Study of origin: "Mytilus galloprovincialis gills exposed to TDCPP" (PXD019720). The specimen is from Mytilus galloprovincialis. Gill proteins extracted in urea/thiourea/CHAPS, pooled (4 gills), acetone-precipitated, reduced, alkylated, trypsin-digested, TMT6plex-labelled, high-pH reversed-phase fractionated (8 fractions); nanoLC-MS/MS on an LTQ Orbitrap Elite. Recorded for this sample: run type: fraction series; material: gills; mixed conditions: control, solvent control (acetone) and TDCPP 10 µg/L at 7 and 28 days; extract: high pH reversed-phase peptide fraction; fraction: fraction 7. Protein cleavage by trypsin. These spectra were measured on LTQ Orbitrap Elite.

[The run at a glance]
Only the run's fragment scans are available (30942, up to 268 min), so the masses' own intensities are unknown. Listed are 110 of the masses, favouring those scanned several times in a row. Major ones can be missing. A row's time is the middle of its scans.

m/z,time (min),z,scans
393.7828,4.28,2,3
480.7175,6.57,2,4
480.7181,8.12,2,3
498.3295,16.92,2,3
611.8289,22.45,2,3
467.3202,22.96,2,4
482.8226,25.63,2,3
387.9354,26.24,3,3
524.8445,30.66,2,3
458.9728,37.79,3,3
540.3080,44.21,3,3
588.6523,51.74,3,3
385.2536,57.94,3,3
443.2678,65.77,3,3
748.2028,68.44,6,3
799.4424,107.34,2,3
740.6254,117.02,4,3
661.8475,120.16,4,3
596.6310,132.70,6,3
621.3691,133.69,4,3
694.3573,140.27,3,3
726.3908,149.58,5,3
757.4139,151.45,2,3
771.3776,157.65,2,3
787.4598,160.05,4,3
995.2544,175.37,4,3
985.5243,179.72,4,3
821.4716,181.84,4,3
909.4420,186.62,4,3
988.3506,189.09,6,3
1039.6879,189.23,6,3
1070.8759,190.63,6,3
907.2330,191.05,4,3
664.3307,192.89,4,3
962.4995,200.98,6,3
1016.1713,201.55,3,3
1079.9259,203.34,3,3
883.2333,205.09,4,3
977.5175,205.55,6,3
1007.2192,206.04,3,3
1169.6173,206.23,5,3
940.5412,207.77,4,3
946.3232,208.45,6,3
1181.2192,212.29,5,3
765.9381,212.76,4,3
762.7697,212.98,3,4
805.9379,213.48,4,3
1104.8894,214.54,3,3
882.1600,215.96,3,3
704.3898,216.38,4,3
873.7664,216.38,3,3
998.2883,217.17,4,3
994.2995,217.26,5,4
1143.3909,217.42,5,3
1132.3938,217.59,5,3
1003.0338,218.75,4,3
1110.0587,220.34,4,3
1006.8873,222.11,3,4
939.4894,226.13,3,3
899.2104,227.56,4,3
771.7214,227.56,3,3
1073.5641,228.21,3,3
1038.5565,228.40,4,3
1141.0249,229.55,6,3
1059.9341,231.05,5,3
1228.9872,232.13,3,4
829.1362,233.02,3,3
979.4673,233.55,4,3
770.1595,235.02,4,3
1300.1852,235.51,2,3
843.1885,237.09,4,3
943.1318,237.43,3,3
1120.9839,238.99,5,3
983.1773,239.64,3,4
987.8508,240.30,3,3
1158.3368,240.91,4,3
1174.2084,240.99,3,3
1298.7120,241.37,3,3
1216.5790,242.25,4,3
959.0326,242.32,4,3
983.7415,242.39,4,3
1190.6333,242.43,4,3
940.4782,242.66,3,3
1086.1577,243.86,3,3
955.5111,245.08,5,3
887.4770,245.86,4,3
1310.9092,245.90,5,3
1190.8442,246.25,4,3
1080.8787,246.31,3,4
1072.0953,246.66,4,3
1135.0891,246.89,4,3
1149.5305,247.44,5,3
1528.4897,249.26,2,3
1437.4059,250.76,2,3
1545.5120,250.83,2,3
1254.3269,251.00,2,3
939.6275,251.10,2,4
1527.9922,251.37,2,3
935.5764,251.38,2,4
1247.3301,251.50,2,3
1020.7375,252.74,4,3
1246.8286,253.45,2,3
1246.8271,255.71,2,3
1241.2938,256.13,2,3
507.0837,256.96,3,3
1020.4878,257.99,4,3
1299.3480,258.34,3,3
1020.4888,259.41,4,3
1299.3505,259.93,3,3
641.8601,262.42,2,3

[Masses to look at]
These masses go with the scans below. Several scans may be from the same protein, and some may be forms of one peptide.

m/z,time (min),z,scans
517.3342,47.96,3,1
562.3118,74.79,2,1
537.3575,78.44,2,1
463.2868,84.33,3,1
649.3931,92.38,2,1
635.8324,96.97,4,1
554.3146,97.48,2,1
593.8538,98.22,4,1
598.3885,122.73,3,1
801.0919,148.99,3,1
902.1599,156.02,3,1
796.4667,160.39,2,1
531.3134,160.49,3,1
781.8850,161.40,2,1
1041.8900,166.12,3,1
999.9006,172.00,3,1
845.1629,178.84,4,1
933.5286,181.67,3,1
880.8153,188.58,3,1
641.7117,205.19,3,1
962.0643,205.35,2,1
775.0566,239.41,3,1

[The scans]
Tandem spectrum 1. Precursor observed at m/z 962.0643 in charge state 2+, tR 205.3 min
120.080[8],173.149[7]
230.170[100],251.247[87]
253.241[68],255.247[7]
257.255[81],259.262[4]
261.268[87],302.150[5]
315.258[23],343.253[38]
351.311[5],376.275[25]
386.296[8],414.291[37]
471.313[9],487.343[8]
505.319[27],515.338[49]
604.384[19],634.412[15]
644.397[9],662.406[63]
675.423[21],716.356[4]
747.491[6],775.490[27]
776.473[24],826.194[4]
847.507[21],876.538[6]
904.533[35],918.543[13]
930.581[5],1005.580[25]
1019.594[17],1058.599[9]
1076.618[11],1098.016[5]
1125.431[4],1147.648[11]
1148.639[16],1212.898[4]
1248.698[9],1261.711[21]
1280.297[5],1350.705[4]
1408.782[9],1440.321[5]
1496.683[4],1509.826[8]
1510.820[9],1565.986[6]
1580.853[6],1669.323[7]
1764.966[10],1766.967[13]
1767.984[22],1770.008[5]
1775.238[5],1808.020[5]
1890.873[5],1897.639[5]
Peaks accounted for: y1+ (376.275) | y2+ (505.319) | y3+ (604.384) | y4+ (675.423) | y5+ (776.473) | y6+ (847.507) | y7+ (918.543) | y8+ (1019.594) | y9+ (1148.639) | y10+ (1261.711) | y11+ (1408.782) | y12+ (1509.826) | b1+ (343.253) | b2+ (414.291) | b3+ (515.338) | b4+ (662.406) | b5+ (775.490) | b6+ (904.533) | b7+ (1005.580) | b8+ (1076.618) | b9+ (1147.648) | b10+ (1248.698) | b4-H2O+ (644.397) | b8-H2O+ (1058.599) | a1+ (315.258) | a2+ (386.296) | a3+ (487.343) | a4+ (634.412) | a5+ (747.491) | a6+ (876.538) | imm(F) (120.080) | intact tag (230.170) | y12+ isotope (1510.820)
Assignment: [TMT6plex]-LATFIETAATAVEK[TMT6plex]
Probability: 99%
Source protein: 4a-hydroxytetrahydrobiopterin dehydratase (MGAL_10B048599, A0A8B6FVC2)

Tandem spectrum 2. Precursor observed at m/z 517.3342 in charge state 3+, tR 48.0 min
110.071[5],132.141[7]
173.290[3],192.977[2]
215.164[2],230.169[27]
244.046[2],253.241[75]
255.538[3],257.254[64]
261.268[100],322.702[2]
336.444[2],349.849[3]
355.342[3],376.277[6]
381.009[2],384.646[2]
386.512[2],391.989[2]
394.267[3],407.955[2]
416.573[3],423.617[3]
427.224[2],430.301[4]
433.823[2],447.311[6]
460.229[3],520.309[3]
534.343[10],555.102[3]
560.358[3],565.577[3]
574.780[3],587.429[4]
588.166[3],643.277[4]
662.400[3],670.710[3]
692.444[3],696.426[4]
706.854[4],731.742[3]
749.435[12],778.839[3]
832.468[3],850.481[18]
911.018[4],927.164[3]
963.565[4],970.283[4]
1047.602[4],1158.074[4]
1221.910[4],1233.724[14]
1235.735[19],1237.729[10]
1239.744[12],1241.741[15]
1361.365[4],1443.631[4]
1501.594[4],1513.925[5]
Peaks accounted for: y1+ (376.277) | y2+ (447.311) | y3+ (534.343) | y4+ (662.400) | y5+ (749.435) | y6+ (850.481) | y7+ (963.565) | b1+ (587.429) | y4-H2O++ (322.702) | y6-H2O+ (832.468) | intact tag (230.169)
Assignment: [TMT6plex]-K[TMT6plex]ITSQSAK[TMT6plex]
Probability: 90%
Source protein: Histone H2A (A0A166JUK2)

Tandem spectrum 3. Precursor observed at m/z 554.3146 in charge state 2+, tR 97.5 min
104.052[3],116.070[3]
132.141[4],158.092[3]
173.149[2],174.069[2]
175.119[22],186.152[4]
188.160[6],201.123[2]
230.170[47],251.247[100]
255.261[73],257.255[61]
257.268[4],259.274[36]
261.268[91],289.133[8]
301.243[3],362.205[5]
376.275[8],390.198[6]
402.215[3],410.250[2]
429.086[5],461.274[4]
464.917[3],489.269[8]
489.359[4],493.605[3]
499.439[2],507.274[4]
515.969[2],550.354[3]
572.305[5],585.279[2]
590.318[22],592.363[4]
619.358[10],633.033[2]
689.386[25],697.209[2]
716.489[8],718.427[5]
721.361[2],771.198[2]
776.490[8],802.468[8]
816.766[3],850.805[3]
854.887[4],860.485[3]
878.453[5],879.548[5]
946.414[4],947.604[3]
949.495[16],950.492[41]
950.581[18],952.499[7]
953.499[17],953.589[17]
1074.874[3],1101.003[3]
Peaks accounted for: y1+ (175.119) | y5+ (619.358) | y6+ (718.427) | b1+ (390.198) | b2+ (489.269) | b3+ (590.318) | b4+ (689.386) | b5+ (802.468) | y1-NH3+ (158.092) | y2-NH3+ (289.133) | y3-NH3+ (402.215) | b3-H2O+ (572.305) | a1+ (362.205) | a2+ (461.274) | imm(M) (104.052) | intact tag (230.170)
Assignment: [TMT6plex]-C[Carbamidomethyl]VTVLMR
Probability: 99%
Source protein: T-complex protein 1 subunit delta (MGAL_10B055591, A0A8B6FRQ3)

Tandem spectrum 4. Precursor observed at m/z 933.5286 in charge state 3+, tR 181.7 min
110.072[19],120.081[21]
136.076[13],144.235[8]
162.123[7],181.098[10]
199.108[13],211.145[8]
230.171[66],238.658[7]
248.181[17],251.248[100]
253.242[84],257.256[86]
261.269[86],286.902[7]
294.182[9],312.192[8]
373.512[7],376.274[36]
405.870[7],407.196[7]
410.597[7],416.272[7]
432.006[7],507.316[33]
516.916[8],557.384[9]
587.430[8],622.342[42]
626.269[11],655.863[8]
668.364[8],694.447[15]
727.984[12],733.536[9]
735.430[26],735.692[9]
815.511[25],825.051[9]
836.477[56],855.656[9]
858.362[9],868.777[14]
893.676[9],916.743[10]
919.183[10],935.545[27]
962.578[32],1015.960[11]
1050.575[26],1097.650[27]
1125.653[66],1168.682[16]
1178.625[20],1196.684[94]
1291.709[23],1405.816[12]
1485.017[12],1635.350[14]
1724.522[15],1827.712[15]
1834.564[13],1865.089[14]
Peaks accounted for: y1+ (376.274) | y2+ (507.316) | y3+ (622.342) | y4+ (735.430) | y5+ (836.477) | y6+ (935.545) | y7+ (1050.575) | y8+ (1178.625) | y9+ (1291.709) | b1+ (587.430) | b4+ (815.511) | b5+ (962.578) | b6+ (1125.653) | b7+ (1196.684) | a6+ (1097.650) | a7+ (1168.682) | int PTL-H2O (294.182) | int PTL (312.192) | int PTLLQD (668.364) | imm(F) (120.081) | imm(Y) (136.076) | intact tag (230.171)
Assignment: [TMT6plex]-K[TMT6plex]GGNFYAPTLLQDVTLDMK[TMT6plex]
Probability: 99%
Source protein: Succinate-semialdehyde dehydrogenase (MGAL_10B030456, A0A8B6FPV6)

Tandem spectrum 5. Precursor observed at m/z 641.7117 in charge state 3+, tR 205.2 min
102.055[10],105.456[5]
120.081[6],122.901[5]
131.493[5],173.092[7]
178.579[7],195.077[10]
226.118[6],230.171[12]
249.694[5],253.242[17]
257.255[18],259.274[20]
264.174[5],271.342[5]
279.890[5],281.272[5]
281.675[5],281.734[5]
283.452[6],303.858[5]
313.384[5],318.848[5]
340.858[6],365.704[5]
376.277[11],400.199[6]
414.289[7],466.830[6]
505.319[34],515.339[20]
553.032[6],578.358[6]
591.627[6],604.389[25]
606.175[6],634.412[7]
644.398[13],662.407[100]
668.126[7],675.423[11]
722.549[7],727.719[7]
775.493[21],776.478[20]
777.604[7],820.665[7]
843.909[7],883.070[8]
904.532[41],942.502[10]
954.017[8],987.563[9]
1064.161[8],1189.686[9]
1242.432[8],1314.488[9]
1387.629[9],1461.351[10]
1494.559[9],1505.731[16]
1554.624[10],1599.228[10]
Same neutral mass as scan 1, in a different charge state and at about the same time. Recurring here: that scan's b4+, b5+, b6+, y1+, y2+, y3+, y4+ and y5+.
Peaks accounted for: y1+ (376.277) | y2+ (505.319) | y3+ (604.389) | y4+ (675.423) | y5+ (776.478) | b2+ (414.289) | b3+ (515.339) | b4+ (662.407) | b5+ (775.493) | b6+ (904.532) | b4-H2O+ (644.398) | b7-H2O+ (987.563) | a4+ (634.412) | int AT (173.092) | imm(E) (102.055) | imm(F) (120.081) | intact tag (230.171)
Assignment: [TMT6plex]-LATFIETAATAVEK[TMT6plex]
Probability: 99%
Source protein: 4a-hydroxytetrahydrobiopterin dehydratase (MGAL_10B048599, A0A8B6FVC2)

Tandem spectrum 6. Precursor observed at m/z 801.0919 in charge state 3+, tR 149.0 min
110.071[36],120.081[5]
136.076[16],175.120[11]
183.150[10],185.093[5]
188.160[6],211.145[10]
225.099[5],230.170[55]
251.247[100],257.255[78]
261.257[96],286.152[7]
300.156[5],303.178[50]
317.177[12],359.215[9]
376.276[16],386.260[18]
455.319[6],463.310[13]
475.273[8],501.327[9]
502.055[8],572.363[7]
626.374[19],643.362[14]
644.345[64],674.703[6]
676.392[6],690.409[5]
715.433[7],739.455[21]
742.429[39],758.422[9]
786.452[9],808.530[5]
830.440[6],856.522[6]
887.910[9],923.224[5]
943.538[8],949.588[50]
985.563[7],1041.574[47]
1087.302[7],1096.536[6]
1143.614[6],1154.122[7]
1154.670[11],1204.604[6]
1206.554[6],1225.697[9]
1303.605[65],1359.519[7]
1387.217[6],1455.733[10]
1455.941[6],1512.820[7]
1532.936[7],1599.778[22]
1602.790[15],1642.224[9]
Peaks accounted for: y1+ (175.120) | y2+ (303.178) | y8+ (1206.554) | y9+ (1303.605) | b1+ (359.215) | b4+ (644.345) | y2-NH3+ (286.152) | a3+ (501.327) | int PK[TMT6plex]PY (715.433) | imm(Y) (136.076) | intact tag (230.170)
Assignment: [TMT6plex]-EGIDPK[TMT6plex]PYYWYLDQR
Probability: 90%
Source protein: asparagine--tRNA ligase (MGAL_10B090850, A0A8B6FKR8)
Likely co-fragmented peptide: [TMT6plex]-GTSPAVLEGIASHPILYSK[TMT6plex] (3+, m/z 800.13): y1+ (376.276) | y2+ (463.310) | b3+ (475.273) | y3+ (626.374) | b5+ (643.362) | y4+ (739.455) | b6+ (742.429) | y6+ (949.588) | b9+ (1041.574) | b10+ (1154.670) | b11+ (1225.697)

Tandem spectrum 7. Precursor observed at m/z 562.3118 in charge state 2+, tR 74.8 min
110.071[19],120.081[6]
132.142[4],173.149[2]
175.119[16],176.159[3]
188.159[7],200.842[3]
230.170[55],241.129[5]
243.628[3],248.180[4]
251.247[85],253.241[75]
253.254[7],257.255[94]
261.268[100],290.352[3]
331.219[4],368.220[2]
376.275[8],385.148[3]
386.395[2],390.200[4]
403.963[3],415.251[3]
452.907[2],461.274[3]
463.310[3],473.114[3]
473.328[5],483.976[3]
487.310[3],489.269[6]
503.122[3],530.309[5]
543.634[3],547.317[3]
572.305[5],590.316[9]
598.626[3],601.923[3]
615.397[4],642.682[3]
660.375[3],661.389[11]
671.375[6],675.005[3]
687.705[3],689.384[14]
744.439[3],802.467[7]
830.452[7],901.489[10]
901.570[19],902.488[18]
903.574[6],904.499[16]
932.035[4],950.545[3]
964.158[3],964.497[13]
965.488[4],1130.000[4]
Against scan 3, the neutral mass is about 15.99 Da heavier. The peaks in common include that scan's b1+, b2+, b3+, b4+, b5+ and y1+.
Peaks accounted for: y1+ (175.119) | b1+ (390.200) | b2+ (489.269) | b3+ (590.316) | b4+ (689.384) | b5+ (802.467) | b3-H2O+ (572.305) | b4-H2O+ (671.375) | a2+ (461.274) | a4+ (661.389) | prec-CH4SO++ (530.309) | intact tag (230.170)
Assignment: [TMT6plex]-C[Carbamidomethyl]VTVLM[Oxidation]R
Probability: 90%
Source protein: T-complex protein 1 subunit delta (MGAL_10B055591, A0A8B6FRQ3)

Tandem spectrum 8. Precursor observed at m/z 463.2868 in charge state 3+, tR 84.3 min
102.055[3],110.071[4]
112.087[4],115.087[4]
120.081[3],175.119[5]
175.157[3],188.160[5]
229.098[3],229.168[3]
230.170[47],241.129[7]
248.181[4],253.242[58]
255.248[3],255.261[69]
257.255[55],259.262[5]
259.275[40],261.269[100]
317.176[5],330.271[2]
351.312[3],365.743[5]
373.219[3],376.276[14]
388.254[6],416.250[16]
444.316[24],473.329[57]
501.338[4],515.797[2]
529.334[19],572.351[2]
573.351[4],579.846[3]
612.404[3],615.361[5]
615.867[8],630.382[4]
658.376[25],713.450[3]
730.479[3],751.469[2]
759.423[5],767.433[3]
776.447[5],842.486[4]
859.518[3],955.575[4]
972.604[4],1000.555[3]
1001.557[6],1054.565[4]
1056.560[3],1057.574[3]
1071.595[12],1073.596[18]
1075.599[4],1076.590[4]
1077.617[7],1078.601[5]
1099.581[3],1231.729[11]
Peaks accounted for: y1+ (376.276) | y2+ (473.329) | y4+ (730.479) | y4++ (365.743) | y5+ (859.518) | y6+ (972.604) | b1+ (416.250) | b2+ (529.334) | b3+ (658.376) | b4+ (759.423) | y3-NH3+ (612.404) | y4-NH3+ (713.450) | y6-NH3+ (955.575) | a1+ (388.254) | a2+ (501.338) | a3+ (630.382) | imm(E) (102.055) | imm(R-NH3) (112.087) | intact tag (230.170)
Assignment: [TMT6plex]-WLETRPK[TMT6plex]
Probability: 99%
Source protein: Prostaglandin-H2 D-isomerase / glutathione transferase (MGAL_10B028789, A0A8B6DM93)

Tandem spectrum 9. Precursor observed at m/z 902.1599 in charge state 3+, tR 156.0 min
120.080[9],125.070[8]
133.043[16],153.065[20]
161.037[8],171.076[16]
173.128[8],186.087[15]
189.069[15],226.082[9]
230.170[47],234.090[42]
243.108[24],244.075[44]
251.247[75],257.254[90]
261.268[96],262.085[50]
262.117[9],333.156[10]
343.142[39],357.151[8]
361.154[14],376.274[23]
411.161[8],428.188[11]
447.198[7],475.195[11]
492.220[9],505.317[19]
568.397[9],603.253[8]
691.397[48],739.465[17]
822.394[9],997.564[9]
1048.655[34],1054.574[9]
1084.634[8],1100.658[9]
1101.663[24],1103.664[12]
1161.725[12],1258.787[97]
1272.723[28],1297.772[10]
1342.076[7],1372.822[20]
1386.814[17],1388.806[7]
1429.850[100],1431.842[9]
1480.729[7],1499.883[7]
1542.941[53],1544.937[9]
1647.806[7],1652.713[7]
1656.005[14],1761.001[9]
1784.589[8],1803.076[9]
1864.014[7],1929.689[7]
Peaks accounted for: y1+ (376.274) | y2+ (505.317) | y3+ (691.397) | y4+ (1048.655) | y5+ (1161.725) | y6+ (1258.787) | y7+ (1372.822) | y8+ (1429.850) | y9+ (1542.941) | y10+ (1656.005) | y11+ (1803.076) | y18++ (1272.723) | b2+ (262.085) | b3+ (361.154) | b4+ (475.195) | b5+ (603.253) | b2-H2O+ (244.075) | b3-H2O+ (343.142) | a1+ (133.043) | a2+ (234.090) | a3+ (333.156) | a4+ (447.198) | int NA (186.087) | int NQ (243.108) | int NF (262.117) | int NQN (357.151) | int NQNA (428.188) | int PLK[TMT6plex] (568.397) | imm(F) (120.080) | intact tag (230.170)
Assignment: C[Carbamidomethyl]TVNQNANFLIGNPLK[TMT6plex]WEK[TMT6plex]
Probability: 99%
Source protein: CD80-like immunoglobulin C2-set domain-containing protein (MGAL_10B046992, A0A8B6GVE1)

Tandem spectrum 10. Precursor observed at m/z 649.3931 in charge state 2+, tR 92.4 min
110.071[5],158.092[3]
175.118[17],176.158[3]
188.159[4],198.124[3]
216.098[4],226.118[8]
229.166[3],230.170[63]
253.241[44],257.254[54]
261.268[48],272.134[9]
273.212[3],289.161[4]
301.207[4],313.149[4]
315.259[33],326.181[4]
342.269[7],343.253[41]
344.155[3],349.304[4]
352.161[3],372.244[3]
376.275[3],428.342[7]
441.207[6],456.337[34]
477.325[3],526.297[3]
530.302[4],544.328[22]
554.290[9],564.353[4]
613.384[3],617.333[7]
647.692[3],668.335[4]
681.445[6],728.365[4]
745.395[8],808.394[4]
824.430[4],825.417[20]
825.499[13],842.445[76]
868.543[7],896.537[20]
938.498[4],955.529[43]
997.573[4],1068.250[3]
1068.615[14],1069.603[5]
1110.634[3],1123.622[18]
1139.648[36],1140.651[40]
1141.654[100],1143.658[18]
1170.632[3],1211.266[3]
Peaks accounted for: y1+ (175.118) | y2+ (289.161) | y5+ (530.302) | y6+ (617.333) | y7+ (745.395) | y8+ (842.445) | y9+ (955.529) | b1+ (343.253) | b2+ (456.337) | b4+ (681.445) | b6+ (825.499) | b7+ (896.537) | y1-NH3+ (158.092) | y2-NH3+ (272.134) | y7-NH3+ (728.365) | y8-H2O+ (824.430) | y8-NH3+ (825.417) | y9-NH3+ (938.498) | a1+ (315.259) | a2+ (428.342) | a7+ (868.543) | int SGA (216.098) | int PQS (313.149) | int QSGA (344.155) | int PQSGA (441.207) | int PQSGAI (554.290) | intact tag (230.170)
Assignment: [TMT6plex]-ILPQSGAINR
Probability: 99%
Source protein: Prostaglandin-H2 D-isomerase / glutathione transferase (MGAL_10B028789, A0A8B6DM93)

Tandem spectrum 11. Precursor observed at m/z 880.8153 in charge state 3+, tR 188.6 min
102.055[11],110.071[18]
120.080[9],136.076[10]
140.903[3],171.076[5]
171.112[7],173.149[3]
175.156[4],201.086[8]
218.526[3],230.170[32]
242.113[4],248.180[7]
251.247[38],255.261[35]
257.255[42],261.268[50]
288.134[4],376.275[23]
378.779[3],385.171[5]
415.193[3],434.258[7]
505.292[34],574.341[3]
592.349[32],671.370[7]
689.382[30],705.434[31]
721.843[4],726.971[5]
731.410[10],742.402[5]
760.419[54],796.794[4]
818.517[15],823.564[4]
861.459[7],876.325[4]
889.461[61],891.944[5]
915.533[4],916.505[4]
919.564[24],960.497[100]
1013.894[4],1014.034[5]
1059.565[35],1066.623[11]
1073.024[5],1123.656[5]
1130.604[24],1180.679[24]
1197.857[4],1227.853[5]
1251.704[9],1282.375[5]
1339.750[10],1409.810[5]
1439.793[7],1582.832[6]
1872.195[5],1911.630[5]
Peaks accounted for: y1+ (376.275) | y3+ (592.349) | y4+ (705.434) | y5+ (818.517) | y6+ (919.564) | y7+ (1066.623) | y8+ (1123.656) | y9+ (1180.679) | y10+ (1251.704) | y12+ (1439.793) | b2+ (434.258) | b3+ (505.292) | b5+ (689.382) | b6+ (760.419) | b7+ (889.461) | b8+ (960.497) | b9+ (1059.565) | b10+ (1130.604) | y3-H2O+ (574.341) | b5-H2O+ (671.370) | b6-H2O+ (742.402) | int AV (171.112) | int AE (201.086) | int PSAE (385.171) | imm(E) (102.055) | imm(F) (120.080) | intact tag (230.170)
Assignment: [TMT6plex]-GFAPSAEAVAATSAGGFTILSEK[TMT6plex]
Probability: 99%
Source protein: Histone H2A (A0A166JUK2)

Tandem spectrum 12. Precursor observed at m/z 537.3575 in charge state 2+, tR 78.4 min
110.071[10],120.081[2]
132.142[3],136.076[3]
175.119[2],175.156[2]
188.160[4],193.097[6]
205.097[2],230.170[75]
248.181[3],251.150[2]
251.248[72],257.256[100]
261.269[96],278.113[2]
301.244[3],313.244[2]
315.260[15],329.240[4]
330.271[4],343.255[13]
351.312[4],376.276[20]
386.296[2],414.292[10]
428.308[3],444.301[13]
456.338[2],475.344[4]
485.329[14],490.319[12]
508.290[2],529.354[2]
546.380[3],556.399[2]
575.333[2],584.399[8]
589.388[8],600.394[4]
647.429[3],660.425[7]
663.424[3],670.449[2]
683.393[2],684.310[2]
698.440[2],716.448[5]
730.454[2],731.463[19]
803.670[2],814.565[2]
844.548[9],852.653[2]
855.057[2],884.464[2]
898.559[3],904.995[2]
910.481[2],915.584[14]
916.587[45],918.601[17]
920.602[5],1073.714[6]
Peaks accounted for: none
Assignment: no peptide assigned

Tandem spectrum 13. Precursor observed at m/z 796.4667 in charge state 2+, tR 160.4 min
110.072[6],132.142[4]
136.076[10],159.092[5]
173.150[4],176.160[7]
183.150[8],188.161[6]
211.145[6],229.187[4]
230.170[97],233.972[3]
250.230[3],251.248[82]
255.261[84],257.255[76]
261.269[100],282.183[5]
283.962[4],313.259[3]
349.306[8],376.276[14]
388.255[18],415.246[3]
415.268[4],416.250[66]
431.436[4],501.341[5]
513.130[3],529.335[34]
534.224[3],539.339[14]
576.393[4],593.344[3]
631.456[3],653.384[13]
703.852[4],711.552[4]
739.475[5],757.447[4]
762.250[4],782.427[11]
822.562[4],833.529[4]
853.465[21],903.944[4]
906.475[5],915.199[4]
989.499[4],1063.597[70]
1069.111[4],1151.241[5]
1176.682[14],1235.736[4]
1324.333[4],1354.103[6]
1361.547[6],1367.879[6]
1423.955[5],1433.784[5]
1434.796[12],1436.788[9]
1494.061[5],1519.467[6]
Peaks accounted for: y1+ (376.276) | y2+ (539.339) | y3+ (653.384) | y4+ (782.427) | y5+ (853.465) | y7+ (1063.597) | y8+ (1176.682) | b1+ (416.250) | b2+ (529.335) | b4+ (739.475) | a1+ (388.255) | a2+ (501.341) | int PLA (282.183) | imm(Y) (136.076) | imm(W) (159.092) | intact tag (230.170)
Assignment: [TMT6plex]-WLPLAENYK[TMT6plex]
Probability: 99%
Source protein: Acyl-coenzyme A oxidase (MGAL_10B036299, A0A8B6CAR6)

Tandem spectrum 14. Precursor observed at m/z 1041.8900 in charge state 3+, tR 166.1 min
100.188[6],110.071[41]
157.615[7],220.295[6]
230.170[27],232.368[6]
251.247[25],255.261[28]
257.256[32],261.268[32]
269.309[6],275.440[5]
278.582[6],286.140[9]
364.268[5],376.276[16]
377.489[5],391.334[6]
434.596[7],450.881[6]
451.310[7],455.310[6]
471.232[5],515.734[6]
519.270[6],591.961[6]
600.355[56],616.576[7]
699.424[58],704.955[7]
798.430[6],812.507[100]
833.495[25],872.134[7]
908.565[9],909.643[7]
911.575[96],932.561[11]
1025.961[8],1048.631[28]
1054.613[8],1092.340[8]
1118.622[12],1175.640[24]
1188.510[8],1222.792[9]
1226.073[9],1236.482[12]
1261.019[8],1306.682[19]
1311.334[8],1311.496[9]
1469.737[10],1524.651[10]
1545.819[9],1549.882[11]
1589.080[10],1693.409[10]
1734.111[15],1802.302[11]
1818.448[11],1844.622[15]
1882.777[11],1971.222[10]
Peaks accounted for: y1+ (376.276) | y6+ (833.495) | y7+ (932.561) | y9+ (1118.622) | y10+ (1175.640) | y11+ (1306.682) | y12+ (1469.737) | b4+ (600.355) | b5+ (699.424) | b6+ (812.507) | b7+ (911.575) | b8+ (1048.631) | int ADV (286.140) | imm(H) (110.071) | intact tag (230.170)
Assignment: [TMT6plex]-IAADVIVHPTSSSFYMGGEVGSAIEK[TMT6plex]
Probability: 90%
Source protein: Histone H2A (A0A166JUK2)

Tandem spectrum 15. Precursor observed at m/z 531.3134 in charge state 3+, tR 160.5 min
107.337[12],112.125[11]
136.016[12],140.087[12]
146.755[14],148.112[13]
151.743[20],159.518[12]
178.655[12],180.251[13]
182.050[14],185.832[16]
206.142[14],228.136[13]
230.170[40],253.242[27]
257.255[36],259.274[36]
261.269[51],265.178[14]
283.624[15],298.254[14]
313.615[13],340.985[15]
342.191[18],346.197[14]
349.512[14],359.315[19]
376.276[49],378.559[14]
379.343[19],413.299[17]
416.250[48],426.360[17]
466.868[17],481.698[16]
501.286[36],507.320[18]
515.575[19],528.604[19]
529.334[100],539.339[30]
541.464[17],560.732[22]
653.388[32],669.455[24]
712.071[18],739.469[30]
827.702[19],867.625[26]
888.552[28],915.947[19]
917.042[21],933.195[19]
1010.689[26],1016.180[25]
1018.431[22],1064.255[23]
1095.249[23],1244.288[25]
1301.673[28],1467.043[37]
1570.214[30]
The same neutral mass as scan 13, at another charge and at about the same time. The peaks in common include scan 13's b1+, b2+, b4+, y1+, y2+ and y3+.
Peaks accounted for: y1+ (376.276) | y2+ (539.339) | y3+ (653.388) | b1+ (416.250) | b2+ (529.334) | b4+ (739.469) | intact tag (230.170)
Assignment: [TMT6plex]-WLPLAENYK[TMT6plex]
Probability: 99%
Source protein: Acyl-coenzyme A oxidase (MGAL_10B036299, A0A8B6CAR6)

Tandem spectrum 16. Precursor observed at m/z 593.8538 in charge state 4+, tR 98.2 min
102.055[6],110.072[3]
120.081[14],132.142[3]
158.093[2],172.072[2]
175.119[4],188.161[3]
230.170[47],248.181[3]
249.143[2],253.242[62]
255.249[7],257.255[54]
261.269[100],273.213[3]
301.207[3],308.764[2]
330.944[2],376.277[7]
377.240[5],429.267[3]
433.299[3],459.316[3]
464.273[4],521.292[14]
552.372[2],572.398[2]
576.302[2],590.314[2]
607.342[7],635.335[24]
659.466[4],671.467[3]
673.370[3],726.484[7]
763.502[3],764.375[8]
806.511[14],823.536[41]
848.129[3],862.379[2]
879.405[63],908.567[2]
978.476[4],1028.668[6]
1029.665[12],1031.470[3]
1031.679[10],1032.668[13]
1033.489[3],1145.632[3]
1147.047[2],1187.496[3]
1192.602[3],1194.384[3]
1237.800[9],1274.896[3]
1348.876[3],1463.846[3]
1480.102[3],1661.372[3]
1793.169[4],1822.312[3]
Peaks accounted for: y1+ (175.119) | y4+ (726.484) | y5+ (823.536) | b1+ (377.240) | b2+ (464.273) | b3+ (521.292) | b4+ (635.335) | b5+ (764.375) | b6+ (879.405) | b7+ (978.476) | b9+ (1192.602) | y1-NH3+ (158.093) | y5-NH3+ (806.511) | b6-NH3+ (862.379) | a4+ (607.342) | int K[TMT6plex]PP (552.372) | int LTK[TMT6plex] (572.398) | int VLTK[TMT6plex] (671.467) | imm(E) (102.055) | imm(F) (120.081) | intact tag (230.170)
Assignment: [TMT6plex]-FSGNEDVLTK[TMT6plex]PPK[TMT6plex]PR
Probability: 99%
Source protein: B box-type domain-containing protein (MGAL_10B004291, A0A8B6E387)

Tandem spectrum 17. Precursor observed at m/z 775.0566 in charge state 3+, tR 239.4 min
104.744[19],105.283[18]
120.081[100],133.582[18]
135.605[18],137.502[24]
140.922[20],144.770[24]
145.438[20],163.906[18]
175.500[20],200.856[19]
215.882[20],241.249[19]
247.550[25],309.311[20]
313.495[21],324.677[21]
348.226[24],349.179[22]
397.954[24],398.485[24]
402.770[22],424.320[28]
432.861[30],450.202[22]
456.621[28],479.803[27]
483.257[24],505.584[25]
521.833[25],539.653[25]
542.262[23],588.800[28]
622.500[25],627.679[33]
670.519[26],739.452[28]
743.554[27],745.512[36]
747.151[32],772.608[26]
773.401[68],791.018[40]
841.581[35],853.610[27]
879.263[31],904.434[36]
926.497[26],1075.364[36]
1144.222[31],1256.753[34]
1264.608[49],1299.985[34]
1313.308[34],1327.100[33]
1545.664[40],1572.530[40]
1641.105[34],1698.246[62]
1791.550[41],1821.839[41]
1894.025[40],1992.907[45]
Peaks accounted for: none
Assignment: no confident match

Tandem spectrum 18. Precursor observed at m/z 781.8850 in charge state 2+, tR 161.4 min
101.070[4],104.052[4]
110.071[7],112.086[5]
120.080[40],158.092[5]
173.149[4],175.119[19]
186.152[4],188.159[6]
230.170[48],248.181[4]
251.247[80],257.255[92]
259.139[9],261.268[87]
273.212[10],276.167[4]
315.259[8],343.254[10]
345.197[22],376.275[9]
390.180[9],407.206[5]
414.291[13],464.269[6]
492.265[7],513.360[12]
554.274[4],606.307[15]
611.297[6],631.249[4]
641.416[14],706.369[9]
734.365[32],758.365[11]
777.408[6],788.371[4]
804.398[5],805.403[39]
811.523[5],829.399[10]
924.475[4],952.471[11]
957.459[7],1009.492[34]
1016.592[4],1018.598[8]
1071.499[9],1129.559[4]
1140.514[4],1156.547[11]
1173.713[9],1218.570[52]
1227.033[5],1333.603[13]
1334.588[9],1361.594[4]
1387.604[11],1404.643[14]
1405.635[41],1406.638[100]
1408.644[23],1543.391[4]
Peaks accounted for: y1+ (175.119) | y2+ (276.167) | y3+ (407.206) | y4+ (554.274) | y5+ (611.297) | y6+ (758.365) | y7+ (829.399) | y8+ (957.459) | y9+ (1071.499) | y10+ (1218.570) | b1+ (345.197) | b2+ (492.265) | b3+ (606.307) | b4+ (734.365) | b5+ (805.403) | b6+ (952.471) | b7+ (1009.492) | y1-NH3+ (158.092) | y2-NH3+ (259.139) | y3-NH3+ (390.180) | b5-NH3+ (788.371) | a2+ (464.269) | a4+ (706.369) | a5+ (777.408) | a6+ (924.475) | imm(Q) (101.070) | imm(M) (104.052) | imm(R-NH3) (112.086) | imm(F) (120.080) | intact tag (230.170)
Assignment: [TMT6plex]-DFNQAFGFMTR
Probability: 99%
Source protein: 4a-hydroxytetrahydrobiopterin dehydratase (MGAL_10B048599, A0A8B6FVC2)

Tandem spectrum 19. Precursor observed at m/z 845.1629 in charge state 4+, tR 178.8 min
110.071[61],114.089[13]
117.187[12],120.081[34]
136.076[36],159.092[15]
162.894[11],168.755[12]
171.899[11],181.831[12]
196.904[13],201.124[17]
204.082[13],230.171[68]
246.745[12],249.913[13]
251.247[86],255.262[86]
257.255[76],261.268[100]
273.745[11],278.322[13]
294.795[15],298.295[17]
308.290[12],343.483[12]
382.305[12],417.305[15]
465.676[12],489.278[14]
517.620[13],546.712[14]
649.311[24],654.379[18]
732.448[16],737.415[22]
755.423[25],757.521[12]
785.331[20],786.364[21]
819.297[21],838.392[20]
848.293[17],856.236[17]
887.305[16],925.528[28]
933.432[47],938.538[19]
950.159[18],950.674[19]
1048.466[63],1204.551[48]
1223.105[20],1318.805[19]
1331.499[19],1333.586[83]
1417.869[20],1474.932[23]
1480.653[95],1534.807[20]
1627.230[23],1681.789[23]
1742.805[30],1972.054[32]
Peaks accounted for: y4+ (489.278) | y5+ (649.311) | y6+ (786.364) | y7+ (933.432) | y8+ (1048.466) | y10+ (1204.551) | y11+ (1333.586) | y12+ (1480.653) | b4+ (654.379) | b5+ (755.423) | b7+ (925.528) | b21++ (1223.105) | b5-H2O+ (737.415) | imm(H) (110.071) | imm(F) (120.081) | intact tag (230.171)
Assignment: [TMT6plex]-HSLSTLGNAQC[Carbamidomethyl]AVESLFEGVDFHC[Carbamidomethyl]QVSR
Probability: 90%
Source protein: Heat shock 70 kDa protein 14 (MGAL_10B010577, A0A8B6HDA8)

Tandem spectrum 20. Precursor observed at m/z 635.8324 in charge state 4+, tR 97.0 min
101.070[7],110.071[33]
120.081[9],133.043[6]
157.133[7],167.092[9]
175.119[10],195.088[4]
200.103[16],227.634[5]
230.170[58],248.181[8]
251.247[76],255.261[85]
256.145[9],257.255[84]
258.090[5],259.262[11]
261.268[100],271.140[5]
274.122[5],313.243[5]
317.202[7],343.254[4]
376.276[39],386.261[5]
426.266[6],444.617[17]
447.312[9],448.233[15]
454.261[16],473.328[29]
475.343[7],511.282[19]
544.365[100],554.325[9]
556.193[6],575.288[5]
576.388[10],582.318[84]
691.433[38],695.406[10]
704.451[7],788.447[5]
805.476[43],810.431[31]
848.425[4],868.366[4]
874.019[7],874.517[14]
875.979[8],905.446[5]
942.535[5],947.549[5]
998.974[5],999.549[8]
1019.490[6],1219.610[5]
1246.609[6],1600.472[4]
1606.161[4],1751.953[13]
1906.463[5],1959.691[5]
Peaks accounted for: y1+ (376.276) | y2+ (447.312) | y3+ (544.365) | y4+ (691.433) | y5+ (805.476) | y6+ (942.535) | y7+ (999.549) | y9+ (1246.609) | b1+ (317.202) | b2+ (454.261) | b2++ (227.634) | b3+ (511.282) | b3++ (256.145) | b4+ (582.318) | b5+ (695.406) | b6+ (810.431) | b18++ (998.974) | y5-NH3+ (788.447) | a2+ (426.266) | a4+ (554.325) | int HG-CO (167.092) | int HG (195.088) | int AGA (200.103) | int AGAA (271.140) | int IC[Carbamidomethyl] (274.122) | imm(H) (110.071) | imm(F) (120.081) | imm(C(cam)) (133.043) | intact tag (230.170)
Assignment: [TMT6plex]-SHGALDTAGAAIC[Carbamidomethyl]SGHNFPAK[TMT6plex]
Probability: 99%
Source protein: a variant or close relative of Histone H2A (A0A166JUK2)
Likely co-fragmented peptide: [TMT6plex]-K[TMT6plex]TSLNGTLADC[Carbamidomethyl]IR (3+, m/z 636.36): y1+ (175.119) | y3+ (448.233) | y7+ (848.425) | y8+ (905.446) | y9+ (1019.490) | y11+ (1219.610)

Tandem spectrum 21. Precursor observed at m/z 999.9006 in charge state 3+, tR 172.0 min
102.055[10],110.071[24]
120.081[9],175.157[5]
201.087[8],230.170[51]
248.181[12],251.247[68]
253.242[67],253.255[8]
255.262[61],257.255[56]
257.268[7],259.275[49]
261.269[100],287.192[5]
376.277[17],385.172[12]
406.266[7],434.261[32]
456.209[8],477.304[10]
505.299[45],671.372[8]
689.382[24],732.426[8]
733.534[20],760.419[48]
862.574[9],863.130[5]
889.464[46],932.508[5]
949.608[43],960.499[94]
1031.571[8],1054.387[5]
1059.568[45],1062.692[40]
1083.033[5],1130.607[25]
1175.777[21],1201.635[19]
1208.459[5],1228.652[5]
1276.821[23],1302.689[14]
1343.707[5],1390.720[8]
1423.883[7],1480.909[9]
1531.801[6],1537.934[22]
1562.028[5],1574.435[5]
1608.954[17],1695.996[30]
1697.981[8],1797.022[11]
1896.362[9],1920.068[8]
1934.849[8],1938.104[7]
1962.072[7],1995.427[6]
Against scan 11, the neutral mass is about 357.26 Da heavier. The peaks in common include that scan's b3+, b5+, b6+, b7+, b8+, b9+, b10+ and y1+. Moved by the same mass: that scan's y3+ to 949.608 (y4+ here), y4+ to 1062.692 (y5+ here), y5+ to 1175.777 (y6+ here), y6+ to 1276.821 (y7+ here), y7+ to 1423.883 (y8+ here).
Peaks accounted for: y1+ (376.277) | y2+ (733.534) | y3+ (862.574) | y4+ (949.608) | y5+ (1062.692) | y6+ (1175.777) | y7+ (1276.821) | y8+ (1423.883) | y9+ (1480.909) | y10+ (1537.934) | y11+ (1608.954) | y12+ (1695.996) | b1+ (287.192) | b2+ (434.261) | b3+ (505.299) | b5+ (689.382) | b6+ (760.419) | b7+ (889.464) | b8+ (960.499) | b9+ (1059.568) | b10+ (1130.607) | b11+ (1201.635) | b12+ (1302.689) | b5-H2O+ (671.372) | a2+ (406.266) | a3+ (477.304) | a6+ (732.426) | a8+ (932.508) | a9+ (1031.571) | int AE (201.087) | int PSAE (385.172) | int PSAEA (456.209) | imm(E) (102.055) | imm(F) (120.081) | intact tag (230.170)
Assignment: [TMT6plex]-GFAPSAEAVAATSAGGFTILSEK[TMT6plex]K[TMT6plex]
Probability: 99%
Source protein: Histone H2A (A0A166JUK2)

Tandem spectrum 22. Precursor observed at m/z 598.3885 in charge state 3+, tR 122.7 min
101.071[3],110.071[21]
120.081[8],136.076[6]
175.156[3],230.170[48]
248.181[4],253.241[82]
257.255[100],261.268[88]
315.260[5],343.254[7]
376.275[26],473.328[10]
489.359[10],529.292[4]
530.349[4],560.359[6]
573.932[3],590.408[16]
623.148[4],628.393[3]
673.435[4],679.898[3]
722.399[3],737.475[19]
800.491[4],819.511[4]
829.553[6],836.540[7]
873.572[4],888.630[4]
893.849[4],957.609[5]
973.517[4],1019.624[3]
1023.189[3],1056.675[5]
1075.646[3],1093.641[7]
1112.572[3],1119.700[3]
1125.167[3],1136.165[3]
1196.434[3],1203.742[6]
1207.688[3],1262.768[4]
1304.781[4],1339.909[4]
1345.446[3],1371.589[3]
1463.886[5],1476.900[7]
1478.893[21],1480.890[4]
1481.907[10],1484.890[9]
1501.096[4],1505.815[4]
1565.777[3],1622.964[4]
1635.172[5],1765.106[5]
Peaks accounted for: y1+ (376.275) | y2+ (489.359) | y3+ (590.408) | y4+ (737.475) | y5+ (836.540) | y7+ (1093.641) | b1+ (343.254) | b3+ (829.553) | b4+ (957.609) | b5+ (1056.675) | b6+ (1203.742) | b7+ (1304.781) | y5-NH3+ (819.511) | y7-H2O+ (1075.646) | a1+ (315.260) | imm(Q) (101.071) | imm(F) (120.081) | intact tag (230.170)
Assignment: [TMT6plex]-LK[TMT6plex]EQVFTIK[TMT6plex]
Probability: 99%
Source protein: Rho GDP-dissociation inhibitor 3 (MGAL_10B057277, A0A8B6CIZ4)

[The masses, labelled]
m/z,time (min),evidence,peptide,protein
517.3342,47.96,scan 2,[TMT6plex]-K[TMT6plex]ITSQSAK[TMT6plex],Histone H2A (A0A166JUK2)
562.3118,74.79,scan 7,[TMT6plex]-C[Carbamidomethyl]VTVLM[Oxidation]R,T-complex protein 1 subunit delta (A0A8B6FRQ3)
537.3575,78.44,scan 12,no label,-
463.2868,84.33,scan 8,[TMT6plex]-WLETRPK[TMT6plex],Prostaglandin-H2 D-isomerase / glutathione transferase (A0A8B6DM93)
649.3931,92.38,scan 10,[TMT6plex]-ILPQSGAINR,Prostaglandin-H2 D-isomerase / glutathione transferase (A0A8B6DM93)
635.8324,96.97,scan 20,[TMT6plex]-SHGALDTAGAAIC[Carbamidomethyl]SGHNFPAK[TMT6plex],a variant or close relative of Histone H2A (A0A166JUK2)
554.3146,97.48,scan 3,[TMT6plex]-C[Carbamidomethyl]VTVLMR,T-complex protein 1 subunit delta (A0A8B6FRQ3)
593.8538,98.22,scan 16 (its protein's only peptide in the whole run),[TMT6plex]-FSGNEDVLTK[TMT6plex]PPK[TMT6plex]PR,B box-type domain-containing protein (A0A8B6E387) (rests on one peptide)
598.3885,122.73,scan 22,[TMT6plex]-LK[TMT6plex]EQVFTIK[TMT6plex],Rho GDP-dissociation inhibitor 3 (A0A8B6CIZ4)
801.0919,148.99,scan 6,[TMT6plex]-EGIDPK[TMT6plex]PYYWYLDQR,asparagine--tRNA ligase (A0A8B6FKR8)
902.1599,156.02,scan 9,C[Carbamidomethyl]TVNQNANFLIGNPLK[TMT6plex]WEK[TMT6plex],CD80-like immunoglobulin C2-set domain-containing protein (A0A8B6GVE1)
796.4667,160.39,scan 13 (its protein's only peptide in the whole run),[TMT6plex]-WLPLAENYK[TMT6plex],Acyl-coenzyme A oxidase (A0A8B6CAR6) (rests on one peptide)
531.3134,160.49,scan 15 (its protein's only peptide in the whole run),[TMT6plex]-WLPLAENYK[TMT6plex],Acyl-coenzyme A oxidase (A0A8B6CAR6) (rests on one peptide)
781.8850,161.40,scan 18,[TMT6plex]-DFNQAFGFMTR,4a-hydroxytetrahydrobiopterin dehydratase (A0A8B6FVC2)
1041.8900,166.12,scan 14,[TMT6plex]-IAADVIVHPTSSSFYMGGEVGSAIEK[TMT6plex],Histone H2A (A0A166JUK2)
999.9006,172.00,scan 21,[TMT6plex]-GFAPSAEAVAATSAGGFTILSEK[TMT6plex]K[TMT6plex],Histone H2A (A0A166JUK2)
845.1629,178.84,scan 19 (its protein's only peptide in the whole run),[TMT6plex]-HSLSTLGNAQC[Carbamidomethyl]AVESLFEGVDFHC[Carbamidomethyl]QVSR,Heat shock 70 kDa protein 14 (A0A8B6HDA8) (rests on one peptide)
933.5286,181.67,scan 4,[TMT6plex]-K[TMT6plex]GGNFYAPTLLQDVTLDMK[TMT6plex],Succinate-semialdehyde dehydrogenase (A0A8B6FPV6)
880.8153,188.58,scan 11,[TMT6plex]-GFAPSAEAVAATSAGGFTILSEK[TMT6plex],Histone H2A (A0A166JUK2)
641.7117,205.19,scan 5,[TMT6plex]-LATFIETAATAVEK[TMT6plex],4a-hydroxytetrahydrobiopterin dehydratase (A0A8B6FVC2)
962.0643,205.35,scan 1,[TMT6plex]-LATFIETAATAVEK[TMT6plex],4a-hydroxytetrahydrobiopterin dehydratase (A0A8B6FVC2)
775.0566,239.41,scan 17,no label,-

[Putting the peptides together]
- Scans 1, 5 and 18: 2 peptides of 4a-hydroxytetrahydrobiopterin dehydratase (MGAL_10B048599, A0A8B6FVC2). These scans cover residues 584-594 and 634-647 of its 647 residues.
- Scans 2, 11, 14, 20 and 21: 5 peptides of Histone H2A (A0A166JUK2) or of its close relatives.
- Scans 8 and 10: 2 peptides of Prostaglandin-H2 D-isomerase / glutathione transferase (MGAL_10B028789, A0A8B6DM93). These scans cover residues 27-36 and 164-170 of its 173 residues.